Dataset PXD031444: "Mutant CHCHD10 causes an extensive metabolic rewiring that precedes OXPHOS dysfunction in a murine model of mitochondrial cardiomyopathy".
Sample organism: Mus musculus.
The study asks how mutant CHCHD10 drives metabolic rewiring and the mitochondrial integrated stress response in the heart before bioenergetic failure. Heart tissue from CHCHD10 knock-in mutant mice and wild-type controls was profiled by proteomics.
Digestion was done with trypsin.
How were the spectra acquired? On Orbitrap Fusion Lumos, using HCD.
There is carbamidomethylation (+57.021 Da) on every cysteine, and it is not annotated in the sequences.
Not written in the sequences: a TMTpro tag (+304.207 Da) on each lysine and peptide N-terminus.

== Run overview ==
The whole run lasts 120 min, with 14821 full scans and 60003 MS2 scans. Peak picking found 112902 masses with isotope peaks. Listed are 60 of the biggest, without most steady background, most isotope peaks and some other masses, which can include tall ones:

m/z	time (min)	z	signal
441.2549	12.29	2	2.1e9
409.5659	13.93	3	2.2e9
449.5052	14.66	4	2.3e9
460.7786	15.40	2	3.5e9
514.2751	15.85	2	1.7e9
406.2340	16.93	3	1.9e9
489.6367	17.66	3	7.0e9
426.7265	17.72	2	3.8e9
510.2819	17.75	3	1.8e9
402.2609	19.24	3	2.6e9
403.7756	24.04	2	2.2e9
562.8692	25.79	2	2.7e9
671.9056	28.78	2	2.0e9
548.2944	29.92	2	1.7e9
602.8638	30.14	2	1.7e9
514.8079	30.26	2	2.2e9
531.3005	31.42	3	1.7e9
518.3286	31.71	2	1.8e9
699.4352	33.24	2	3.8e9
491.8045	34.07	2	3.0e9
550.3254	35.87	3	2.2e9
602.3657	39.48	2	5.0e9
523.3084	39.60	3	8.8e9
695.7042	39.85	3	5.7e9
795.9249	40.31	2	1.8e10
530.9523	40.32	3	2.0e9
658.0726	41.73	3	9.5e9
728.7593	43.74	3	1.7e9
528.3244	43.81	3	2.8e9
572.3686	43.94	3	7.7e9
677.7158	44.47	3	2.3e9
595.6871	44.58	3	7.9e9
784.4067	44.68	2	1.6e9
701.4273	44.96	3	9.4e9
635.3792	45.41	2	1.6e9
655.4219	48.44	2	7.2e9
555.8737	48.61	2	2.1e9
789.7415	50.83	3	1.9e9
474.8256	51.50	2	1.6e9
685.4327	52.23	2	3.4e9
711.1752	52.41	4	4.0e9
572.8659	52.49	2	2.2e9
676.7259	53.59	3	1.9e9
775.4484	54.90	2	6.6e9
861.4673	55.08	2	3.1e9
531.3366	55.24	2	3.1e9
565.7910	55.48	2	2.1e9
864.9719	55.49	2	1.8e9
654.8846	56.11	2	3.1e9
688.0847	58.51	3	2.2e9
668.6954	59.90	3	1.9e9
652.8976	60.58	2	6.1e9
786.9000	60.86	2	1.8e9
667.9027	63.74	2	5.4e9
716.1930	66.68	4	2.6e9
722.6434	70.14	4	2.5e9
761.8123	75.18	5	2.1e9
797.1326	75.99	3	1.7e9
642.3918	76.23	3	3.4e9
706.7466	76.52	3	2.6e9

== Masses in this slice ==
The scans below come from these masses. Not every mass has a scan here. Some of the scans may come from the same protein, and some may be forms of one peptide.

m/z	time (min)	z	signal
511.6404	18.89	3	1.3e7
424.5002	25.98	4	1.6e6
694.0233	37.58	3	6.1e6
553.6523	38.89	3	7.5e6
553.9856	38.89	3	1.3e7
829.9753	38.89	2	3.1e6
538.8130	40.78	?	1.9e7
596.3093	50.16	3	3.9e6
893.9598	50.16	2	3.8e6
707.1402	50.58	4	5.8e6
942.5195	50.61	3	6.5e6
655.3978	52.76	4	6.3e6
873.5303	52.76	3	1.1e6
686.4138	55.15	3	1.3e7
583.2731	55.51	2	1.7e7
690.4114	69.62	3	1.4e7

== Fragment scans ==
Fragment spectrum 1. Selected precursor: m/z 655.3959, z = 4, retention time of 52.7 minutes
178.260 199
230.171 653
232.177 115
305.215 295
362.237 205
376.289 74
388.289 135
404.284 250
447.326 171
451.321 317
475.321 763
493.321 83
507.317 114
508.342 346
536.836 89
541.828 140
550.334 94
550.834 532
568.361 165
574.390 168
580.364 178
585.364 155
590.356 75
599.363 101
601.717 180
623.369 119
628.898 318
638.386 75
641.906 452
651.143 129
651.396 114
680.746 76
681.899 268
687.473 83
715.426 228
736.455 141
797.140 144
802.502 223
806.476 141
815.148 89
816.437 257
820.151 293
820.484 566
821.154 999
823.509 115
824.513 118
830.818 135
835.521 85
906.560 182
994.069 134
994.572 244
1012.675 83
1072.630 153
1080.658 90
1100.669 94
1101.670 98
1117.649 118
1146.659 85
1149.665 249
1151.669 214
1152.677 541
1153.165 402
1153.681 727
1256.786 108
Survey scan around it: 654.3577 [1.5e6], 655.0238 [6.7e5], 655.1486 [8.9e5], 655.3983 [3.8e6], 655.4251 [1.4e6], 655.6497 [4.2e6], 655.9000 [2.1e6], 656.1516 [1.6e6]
Proposed peptide: GIPEDKNPFKEK (confidence 99%)
Protein: Guanine nucleotide-binding protein G(I)/G(S)/G(O) subunit gamma-11 (Gng11, P61953) (or a close relative)
Marked peaks:
- intact tag, 305.22
- b1, 362.24
- a2, 447.33
- y1, 451.32
- b2, 475.32
- y2, 580.36
- y7^3, 601.72
- y5^2, 628.90
- precursor-NH3^4, 651.14
- precursor-NH3^4 13C, 651.40
- b7^2, 681.90
- y10^3, 715.43
- int. PFKE, 806.48
- b5, 816.44
- y3, 1012.68
- y10^2, 1072.63
- y5, 1256.79

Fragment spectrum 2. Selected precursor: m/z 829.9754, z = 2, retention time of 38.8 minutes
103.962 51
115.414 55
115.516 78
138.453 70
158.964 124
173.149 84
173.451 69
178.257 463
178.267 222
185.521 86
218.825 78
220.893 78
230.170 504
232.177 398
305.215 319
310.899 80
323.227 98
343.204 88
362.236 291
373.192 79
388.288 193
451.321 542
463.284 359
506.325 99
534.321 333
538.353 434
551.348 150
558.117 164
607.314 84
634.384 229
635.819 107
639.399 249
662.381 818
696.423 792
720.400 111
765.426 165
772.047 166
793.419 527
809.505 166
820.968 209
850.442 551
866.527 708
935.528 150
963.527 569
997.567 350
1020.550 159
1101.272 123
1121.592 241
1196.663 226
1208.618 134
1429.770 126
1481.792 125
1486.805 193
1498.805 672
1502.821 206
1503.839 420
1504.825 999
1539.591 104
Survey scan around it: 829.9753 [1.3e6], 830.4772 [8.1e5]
Proposed peptide: GTAQMGLGTSK (confidence 99%)
Protein: Perilipin-4 (Plin4, O88492)
Marked peaks:
- intact tag, 305.22
- b1, 362.24
- y1, 451.32
- b2, 463.28
- a3, 506.33
- b3, 534.32
- y2, 538.35
- a4, 634.38
- y3, 639.40
- b4, 662.38
- y4, 696.42
- a5, 765.43
- b5, 793.42
- y5, 809.51
- precursor-H2O^2, 820.97
- b6, 850.44
- y6, 866.53
- a7, 935.53
- b7, 963.53
- y7, 997.57
- b8, 1020.55
- b9, 1121.59
- y9, 1196.66
- b10, 1208.62

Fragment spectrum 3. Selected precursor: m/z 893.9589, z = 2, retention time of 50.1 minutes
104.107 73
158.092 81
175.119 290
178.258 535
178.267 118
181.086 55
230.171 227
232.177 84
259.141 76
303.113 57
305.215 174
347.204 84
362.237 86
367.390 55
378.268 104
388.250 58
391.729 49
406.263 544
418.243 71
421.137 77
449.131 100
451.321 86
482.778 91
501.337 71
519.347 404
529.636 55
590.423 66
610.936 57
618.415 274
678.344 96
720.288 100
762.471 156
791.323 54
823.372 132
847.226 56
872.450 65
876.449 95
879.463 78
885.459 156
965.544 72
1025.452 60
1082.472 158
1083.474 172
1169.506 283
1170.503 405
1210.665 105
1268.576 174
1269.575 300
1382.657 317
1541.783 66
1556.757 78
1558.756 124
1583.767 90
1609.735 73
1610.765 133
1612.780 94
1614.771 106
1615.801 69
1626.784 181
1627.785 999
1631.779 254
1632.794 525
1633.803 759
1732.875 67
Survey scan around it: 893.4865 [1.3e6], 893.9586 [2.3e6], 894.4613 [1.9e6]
Proposed peptide: TLVSGMASSACAATR (confidence 99%)
Protein: Perilipin-4 (Plin4, O88492)
Marked peaks:
- y1-NH3, 158.09
- y1, 175.12
- y2-NH3, 259.14
- int. ACA, 303.11
- intact tag, 305.22
- y3, 347.20
- a1, 378.27
- b1, 406.26
- y4, 418.24
- b2-H2O, 501.34
- b2, 519.35
- a3, 590.42
- b3, 618.42
- b5, 762.47
- y8, 823.37
- y10, 1025.45
- y11, 1082.47
- y11 13C, 1083.47
- y12, 1169.51
- y12 13C, 1170.50
- y13, 1268.58

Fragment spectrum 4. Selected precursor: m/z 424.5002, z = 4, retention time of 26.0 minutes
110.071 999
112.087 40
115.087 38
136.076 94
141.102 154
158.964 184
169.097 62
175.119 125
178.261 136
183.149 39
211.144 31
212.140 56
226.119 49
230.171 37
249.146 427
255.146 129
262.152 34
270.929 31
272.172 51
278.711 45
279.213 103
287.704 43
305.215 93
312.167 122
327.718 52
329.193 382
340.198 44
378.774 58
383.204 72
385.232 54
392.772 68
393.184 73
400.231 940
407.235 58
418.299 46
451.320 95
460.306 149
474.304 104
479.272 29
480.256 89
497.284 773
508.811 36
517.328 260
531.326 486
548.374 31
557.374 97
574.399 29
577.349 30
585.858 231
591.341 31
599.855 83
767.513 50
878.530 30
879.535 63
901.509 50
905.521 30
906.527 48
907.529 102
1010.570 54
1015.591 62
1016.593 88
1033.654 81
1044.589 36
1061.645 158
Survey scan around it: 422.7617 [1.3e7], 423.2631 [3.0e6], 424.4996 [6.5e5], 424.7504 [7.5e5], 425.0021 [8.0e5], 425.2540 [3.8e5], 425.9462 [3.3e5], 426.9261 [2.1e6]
Proposed peptide: LRPLYNHPAGPR (confidence 99%)
Protein: Mitochondrial pyruvate carrier 2 (Mpc2, Q9D023)
Marked peaks:
- immonium H, 110.07
- immonium R-NH3, 112.09
- immonium Y, 136.08
- int. PA-CO, 141.10
- int. PA, 169.10
- y1, 175.12
- int. PL-CO, 183.15
- int. PL, 211.14
- int. PAG, 226.12
- y5^2, 249.15
- y2-NH3, 255.15
- y2, 272.17
- b2^2, 287.70
- intact tag, 305.22
- y3-NH3, 312.17
- b3-NH3^2, 327.72
- y3, 329.19
- y4-NH3, 383.20
- b4^2, 392.77
- y4, 400.23
- b1, 418.30
- b5^2, 474.30
- y5-NH3, 480.26
- y5, 497.28
- b6^2, 531.33
- b2-NH3, 557.37
- b2, 574.40
- b7-NH3^2, 591.34
- b7^2, 599.86
- b4-NH3, 767.51
- a6, 1033.65
- b6, 1061.65

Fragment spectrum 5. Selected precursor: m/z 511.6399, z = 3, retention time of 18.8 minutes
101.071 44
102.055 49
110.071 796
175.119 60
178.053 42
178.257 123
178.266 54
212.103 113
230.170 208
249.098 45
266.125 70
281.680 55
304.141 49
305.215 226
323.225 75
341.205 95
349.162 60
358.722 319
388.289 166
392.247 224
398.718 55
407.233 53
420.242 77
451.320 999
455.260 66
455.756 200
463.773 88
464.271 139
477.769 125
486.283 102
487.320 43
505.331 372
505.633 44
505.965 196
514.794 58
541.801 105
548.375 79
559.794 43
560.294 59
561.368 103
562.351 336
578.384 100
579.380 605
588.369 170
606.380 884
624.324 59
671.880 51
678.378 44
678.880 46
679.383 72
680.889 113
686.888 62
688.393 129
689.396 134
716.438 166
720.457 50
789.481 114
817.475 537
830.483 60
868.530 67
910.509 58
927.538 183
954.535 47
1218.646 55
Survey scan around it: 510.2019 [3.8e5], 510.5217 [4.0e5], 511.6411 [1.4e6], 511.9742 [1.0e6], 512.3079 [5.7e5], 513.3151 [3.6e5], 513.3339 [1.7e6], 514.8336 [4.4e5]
Proposed peptide: SLTPNHQK (confidence 99%)
Protein: Caveolae-associated protein 2 (Cavin2, Q63918)
Marked peaks:
- immonium Q, 101.07
- immonium H, 110.07
- int. PN, 212.10
- int. HQ, 266.13
- y2-NH3^2, 281.68
- intact tag, 305.22
- int. PNH, 349.16
- y3^2, 358.72
- b1, 392.25
- y4-NH3^2, 407.23
- y1, 451.32
- y5-NH3^2, 455.76
- y5^2, 464.27
- b6^2, 477.77
- b2-H2O, 487.32
- b2, 505.33
- precursor-H2O^3, 505.63
- precursor-NH3^3, 505.97
- y6^2, 514.79
- b7^2, 541.80
- y2-H2O, 561.37
- y2-NH3, 562.35
- a3, 578.38
- y2, 579.38
- b3-H2O, 588.37
- b3, 606.38
- y3, 716.44
- a5, 789.48
- b5, 817.48
- y4, 830.48
- y5-NH3, 910.51
- y5, 927.54
- b6, 954.54

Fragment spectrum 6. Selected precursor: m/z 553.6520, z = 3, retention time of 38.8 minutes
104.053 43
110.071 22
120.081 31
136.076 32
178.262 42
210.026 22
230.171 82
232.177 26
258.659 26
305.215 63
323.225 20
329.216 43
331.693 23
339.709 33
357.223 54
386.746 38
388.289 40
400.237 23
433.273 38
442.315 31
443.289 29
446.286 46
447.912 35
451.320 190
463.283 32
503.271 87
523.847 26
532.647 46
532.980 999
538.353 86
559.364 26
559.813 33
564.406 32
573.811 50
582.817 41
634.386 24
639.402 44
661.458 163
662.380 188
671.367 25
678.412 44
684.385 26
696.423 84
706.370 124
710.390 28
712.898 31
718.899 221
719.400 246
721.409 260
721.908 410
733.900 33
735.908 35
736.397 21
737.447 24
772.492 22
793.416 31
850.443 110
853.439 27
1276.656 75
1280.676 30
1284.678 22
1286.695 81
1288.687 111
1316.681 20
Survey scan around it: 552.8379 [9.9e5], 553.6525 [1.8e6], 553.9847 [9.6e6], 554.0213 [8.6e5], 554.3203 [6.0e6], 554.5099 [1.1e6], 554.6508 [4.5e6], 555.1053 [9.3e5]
The same neutral mass as scan 2, in a different charge state and at about the same time. Shared peaks include scan 2's b2, b4, b5, b6, y1, y2, y3 and y4.
Proposed peptide: GTAQMGLGTSK (confidence 99%)
Protein: Perilipin-4 (Plin4, O88492)
Marked peaks:
- immonium M, 104.05
- intact tag, 305.22
- y4-H2O^2, 339.71
- y1, 451.32
- b2, 463.28
- y2, 538.35
- a4, 634.39
- y3, 639.40
- b4, 662.38
- y4-H2O, 678.41
- y4, 696.42
- b5, 793.42
- b6, 850.44
- y10-NH3, 1280.68

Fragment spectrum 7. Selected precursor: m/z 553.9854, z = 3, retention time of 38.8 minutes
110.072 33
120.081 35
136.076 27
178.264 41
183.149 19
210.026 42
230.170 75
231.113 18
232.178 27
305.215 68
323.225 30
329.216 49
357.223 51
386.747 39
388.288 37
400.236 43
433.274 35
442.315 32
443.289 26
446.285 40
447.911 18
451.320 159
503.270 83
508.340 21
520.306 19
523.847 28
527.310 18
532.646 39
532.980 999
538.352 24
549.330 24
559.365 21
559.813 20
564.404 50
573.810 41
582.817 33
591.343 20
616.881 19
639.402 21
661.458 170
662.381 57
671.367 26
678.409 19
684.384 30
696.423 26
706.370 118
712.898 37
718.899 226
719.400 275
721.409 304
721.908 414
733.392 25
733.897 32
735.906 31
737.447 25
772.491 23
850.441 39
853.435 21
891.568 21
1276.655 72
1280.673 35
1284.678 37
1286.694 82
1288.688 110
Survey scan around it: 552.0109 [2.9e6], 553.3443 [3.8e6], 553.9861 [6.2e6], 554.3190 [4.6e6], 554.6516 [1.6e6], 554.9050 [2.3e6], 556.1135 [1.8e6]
Proposed peptide: GTAQMGLGTSK isolated at M+1 (confidence 85%)
Protein: Perilipin-4 (Plin4, O88492)
Marked peaks:
- intact tag, 305.22
- y1, 451.32
- y2, 538.35
- y3, 639.40
- b4, 662.38
- y4-H2O, 678.41
- y4, 696.42
- b6, 850.44

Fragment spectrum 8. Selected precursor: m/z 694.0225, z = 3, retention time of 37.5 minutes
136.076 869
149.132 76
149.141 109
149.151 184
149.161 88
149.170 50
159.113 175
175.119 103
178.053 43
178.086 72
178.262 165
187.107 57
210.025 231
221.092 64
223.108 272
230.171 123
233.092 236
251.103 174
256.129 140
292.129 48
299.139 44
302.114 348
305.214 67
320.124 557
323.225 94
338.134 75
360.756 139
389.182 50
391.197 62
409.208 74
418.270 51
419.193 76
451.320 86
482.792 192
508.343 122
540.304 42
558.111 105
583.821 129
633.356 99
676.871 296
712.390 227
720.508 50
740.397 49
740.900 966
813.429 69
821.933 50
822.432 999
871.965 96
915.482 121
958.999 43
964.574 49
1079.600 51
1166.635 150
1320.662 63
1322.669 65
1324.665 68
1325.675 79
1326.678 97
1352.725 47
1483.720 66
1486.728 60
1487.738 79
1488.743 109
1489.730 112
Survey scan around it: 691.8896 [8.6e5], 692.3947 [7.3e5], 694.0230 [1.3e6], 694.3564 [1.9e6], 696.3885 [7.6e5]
Proposed peptide: no reliable match

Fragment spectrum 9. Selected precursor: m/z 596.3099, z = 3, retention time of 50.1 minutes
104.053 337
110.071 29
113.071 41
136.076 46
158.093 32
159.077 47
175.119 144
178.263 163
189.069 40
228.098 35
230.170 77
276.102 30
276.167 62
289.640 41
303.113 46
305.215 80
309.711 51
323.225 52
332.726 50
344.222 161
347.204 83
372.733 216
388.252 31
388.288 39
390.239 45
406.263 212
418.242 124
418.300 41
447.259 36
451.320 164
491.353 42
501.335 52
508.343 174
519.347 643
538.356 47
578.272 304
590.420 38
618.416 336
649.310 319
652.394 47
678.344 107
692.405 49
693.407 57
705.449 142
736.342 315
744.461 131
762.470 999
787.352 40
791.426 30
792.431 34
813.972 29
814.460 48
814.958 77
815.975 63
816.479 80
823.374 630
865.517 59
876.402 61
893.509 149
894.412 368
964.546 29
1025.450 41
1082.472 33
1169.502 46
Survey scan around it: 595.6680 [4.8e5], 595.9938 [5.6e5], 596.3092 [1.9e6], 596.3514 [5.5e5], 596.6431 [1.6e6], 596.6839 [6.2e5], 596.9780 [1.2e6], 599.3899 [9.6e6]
Same neutral mass as scan 3, in a different charge state and at about the same time. Shared peaks include scan 3's b5, y1, y3, y4, y8, y10, y11 and y12.
Proposed peptide: TLVSGMASSACAATR (confidence 99%)
Protein: Perilipin-4 (Plin4, O88492)
Marked peaks:
- immonium M, 104.05
- y1-NH3, 158.09
- int. AS, 159.08
- y1, 175.12
- int. GM, 189.07
- int. SGM, 276.10
- y2, 276.17
- y5^2, 289.64
- int. ACA, 303.11
- intact tag, 305.22
- y3, 347.20
- b1, 406.26
- y4, 418.24
- a2, 491.35
- b2-H2O, 501.34
- b2, 519.35
- y5, 578.27
- a3, 590.42
- b3, 618.42
- y6, 649.31
- b4, 705.45
- y7, 736.34
- b5-H2O, 744.46
- b5, 762.47
- y8, 823.37
- a6, 865.52
- y9-H2O, 876.40
- b6, 893.51
- y9, 894.41
- b7, 964.55
- y10, 1025.45
- y11, 1082.47
- y12, 1169.50

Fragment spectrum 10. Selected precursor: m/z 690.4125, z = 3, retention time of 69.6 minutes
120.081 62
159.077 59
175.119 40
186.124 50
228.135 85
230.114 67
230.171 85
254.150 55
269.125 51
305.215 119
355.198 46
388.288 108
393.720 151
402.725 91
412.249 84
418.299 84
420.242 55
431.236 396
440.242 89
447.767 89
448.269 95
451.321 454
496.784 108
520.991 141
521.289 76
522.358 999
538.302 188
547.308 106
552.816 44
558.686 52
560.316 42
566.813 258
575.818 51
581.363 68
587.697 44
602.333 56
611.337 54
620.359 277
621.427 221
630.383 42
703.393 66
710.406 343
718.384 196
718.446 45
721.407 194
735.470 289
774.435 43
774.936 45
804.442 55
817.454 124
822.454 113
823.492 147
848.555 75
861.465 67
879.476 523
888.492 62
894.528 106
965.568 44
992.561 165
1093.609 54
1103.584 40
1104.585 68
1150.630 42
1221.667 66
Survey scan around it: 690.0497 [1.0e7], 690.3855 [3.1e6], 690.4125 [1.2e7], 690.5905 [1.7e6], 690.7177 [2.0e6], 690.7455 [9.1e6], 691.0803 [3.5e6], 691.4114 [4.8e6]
Proposed peptide: DTVTTGLTGALNVAK (confidence 50%); DTVTTGLTGAINVAK (confidence 50%)
Protein: Perilipin-4 (Plin4, O88492)
Marked peaks for the leading candidate:
- int. TG, 159.08
- int. LN, 228.14
- int. TGA, 230.11
- intact tag, 305.22
- b1, 420.24
- y1, 451.32
- b2, 521.29
- y2, 522.36
- b3, 620.36
- y3, 621.43
- b4-H2O, 703.39
- y4-NH3, 718.45
- b4, 721.41
- y4, 735.47
- b5-H2O, 804.44
- b5, 822.45
- y5, 848.56
- b6-H2O, 861.47
- b6, 879.48
- b7, 992.56
- b8, 1093.61
- b9, 1150.63
- b10, 1221.67
Likely also present: IYELAAGGTAVGTGLNTR/3 at m/z 690.05, with y1 175.12, y5 560.32, b2 581.36, b3 710.41, y7 718.38, y8 817.45, b4 823.49, y9 888.49, b5 894.53, b6 965.57, y12 1103.58

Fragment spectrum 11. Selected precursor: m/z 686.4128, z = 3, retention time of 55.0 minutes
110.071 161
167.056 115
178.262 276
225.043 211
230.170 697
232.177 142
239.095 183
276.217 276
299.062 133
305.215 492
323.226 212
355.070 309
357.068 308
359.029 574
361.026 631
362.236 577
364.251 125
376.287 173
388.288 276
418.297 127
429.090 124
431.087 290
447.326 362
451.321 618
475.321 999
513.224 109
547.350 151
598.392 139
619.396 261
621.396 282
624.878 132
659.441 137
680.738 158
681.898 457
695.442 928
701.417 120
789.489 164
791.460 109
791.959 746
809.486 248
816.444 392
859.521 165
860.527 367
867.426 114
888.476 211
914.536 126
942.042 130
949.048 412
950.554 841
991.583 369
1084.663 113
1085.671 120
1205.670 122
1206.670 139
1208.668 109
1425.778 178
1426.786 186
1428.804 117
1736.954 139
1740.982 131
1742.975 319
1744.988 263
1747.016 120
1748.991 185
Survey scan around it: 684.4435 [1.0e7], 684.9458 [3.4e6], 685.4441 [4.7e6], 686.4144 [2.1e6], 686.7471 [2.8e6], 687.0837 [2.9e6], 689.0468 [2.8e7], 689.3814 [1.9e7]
Relative to scan 1, this peptide measures about 561.34 Da lighter. Shared peaks include scan 1's b1, b2, b5, b7^2 and y1. Shifted by that mass, divided by the ion's charge: that scan's y5 to 695.44 (y3 here), y10^2 to 791.96 (y8^2 here).
Proposed peptide: GIPEDKNPFK (confidence 99%)
Protein: Guanine nucleotide-binding protein G(I)/G(S)/G(O) subunit gamma-11 (Gng11, P61953) (or a close relative)
Marked peaks:
- intact tag, 305.22
- b1, 362.24
- a2, 447.33
- y1, 451.32
- b2, 475.32
- y2, 598.39
- y5^2, 621.40
- b6^2, 624.88
- precursor-NH3^3, 680.74
- b7^2, 681.90
- y3, 695.44
- b4, 701.42
- y8^2, 791.96
- y4, 809.49
- b5, 816.44
- int. PEDKN, 888.48

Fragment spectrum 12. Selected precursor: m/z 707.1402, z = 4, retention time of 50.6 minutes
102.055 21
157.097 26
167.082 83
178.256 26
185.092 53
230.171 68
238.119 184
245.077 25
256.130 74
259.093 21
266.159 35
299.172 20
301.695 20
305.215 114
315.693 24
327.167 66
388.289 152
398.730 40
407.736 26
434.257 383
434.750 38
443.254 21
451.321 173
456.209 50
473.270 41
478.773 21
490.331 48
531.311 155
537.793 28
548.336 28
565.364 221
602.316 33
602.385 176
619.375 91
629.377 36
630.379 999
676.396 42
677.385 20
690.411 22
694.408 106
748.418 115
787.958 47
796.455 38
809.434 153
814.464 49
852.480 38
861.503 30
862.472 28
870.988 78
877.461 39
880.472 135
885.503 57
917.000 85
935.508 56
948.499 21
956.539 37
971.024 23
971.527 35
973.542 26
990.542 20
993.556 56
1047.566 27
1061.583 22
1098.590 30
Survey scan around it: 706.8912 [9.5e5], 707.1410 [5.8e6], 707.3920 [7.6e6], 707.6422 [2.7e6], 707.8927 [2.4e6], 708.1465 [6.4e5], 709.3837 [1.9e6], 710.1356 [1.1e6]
Proposed peptide: EPVPSAAEGKEELADENK (confidence 99%)
Protein: Caveolae-associated protein 2 (Cavin2, Q63918)
Marked peaks:
- immonium E, 102.06
- int. PS-CO, 157.10
- int. PS-H2O, 167.08
- int. PS, 185.09
- int. PSA-H2O, 238.12
- int. DE, 245.08
- int. PSA, 256.13
- int. EE, 259.09
- intact tag, 305.22
- int. PSAA, 327.17
- b1, 434.26
- y1, 451.32
- int. PSAAE, 456.21
- int. GK, 490.33
- b2, 531.31
- y2-NH3, 548.34
- y2, 565.36
- a3, 602.39
- int. EGK, 619.38
- b3, 630.38
- y3-H2O, 676.40
- y3-NH3, 677.39
- int. AEGK, 690.41
- y3, 694.41
- int. EGKE, 748.42
- b10^2, 787.96
- b5-H2O, 796.46
- y4, 809.43
- b5, 814.46
- b11^2, 852.48
- y10^2, 870.99
- y5, 880.47
- b6, 885.50
- b12^2, 917.00
- y11^2, 935.51
- b7, 956.54
- y12^2, 971.02
- y12^2 13C, 971.53
- b13^2, 973.54
- y6, 993.56
- y15^2, 1098.59

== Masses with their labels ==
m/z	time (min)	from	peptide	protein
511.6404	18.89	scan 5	SLTPNHQK	Cavin2
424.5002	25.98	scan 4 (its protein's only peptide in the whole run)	LRPLYNHPAGPR	Mpc2 (rests on one peptide)
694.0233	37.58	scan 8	unknown	-
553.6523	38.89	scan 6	GTAQMGLGTSK	Plin4
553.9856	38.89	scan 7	GTAQMGLGTSK isolated at M+1	Plin4
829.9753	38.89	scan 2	GTAQMGLGTSK	Plin4
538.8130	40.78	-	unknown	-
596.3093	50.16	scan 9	TLVSGMASSACAATR	Plin4
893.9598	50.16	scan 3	TLVSGMASSACAATR	Plin4
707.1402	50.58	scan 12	EPVPSAAEGKEELADENK	Cavin2
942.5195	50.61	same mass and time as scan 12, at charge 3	EPVPSAAEGKEELADENK	Cavin2
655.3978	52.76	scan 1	GIPEDKNPFKEK	Gng11 (or a close relative)
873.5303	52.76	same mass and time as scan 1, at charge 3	GIPEDKNPFKEK	Gng11 (or a close relative)
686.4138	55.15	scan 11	GIPEDKNPFK	Gng11 (or a close relative)
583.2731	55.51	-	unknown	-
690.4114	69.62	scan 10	DTVTTGLTGALNVAK (I or L uncertain)	Plin4

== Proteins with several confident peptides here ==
- Scans 1 and 11: 2 peptides of Guanine nucleotide-binding protein G(I)/G(S)/G(O) subunit gamma-11 (Gng11, P61953). These scans cover residues 56-67 of its 73 residues. Each could also come from a close relative.
- Scans 2, 3, 6, 7, 9 and 10: 3 peptides of Perilipin-4 (Plin4, O88492). These scans cover residues 378-388, 660-674 and 1155-1169 of its 1403 residues.
- Scans 5 and 12: 2 peptides of Caveolae-associated protein 2 (Cavin2, Q63918). These scans cover residues 174-191 and 274-281 of its 418 residues.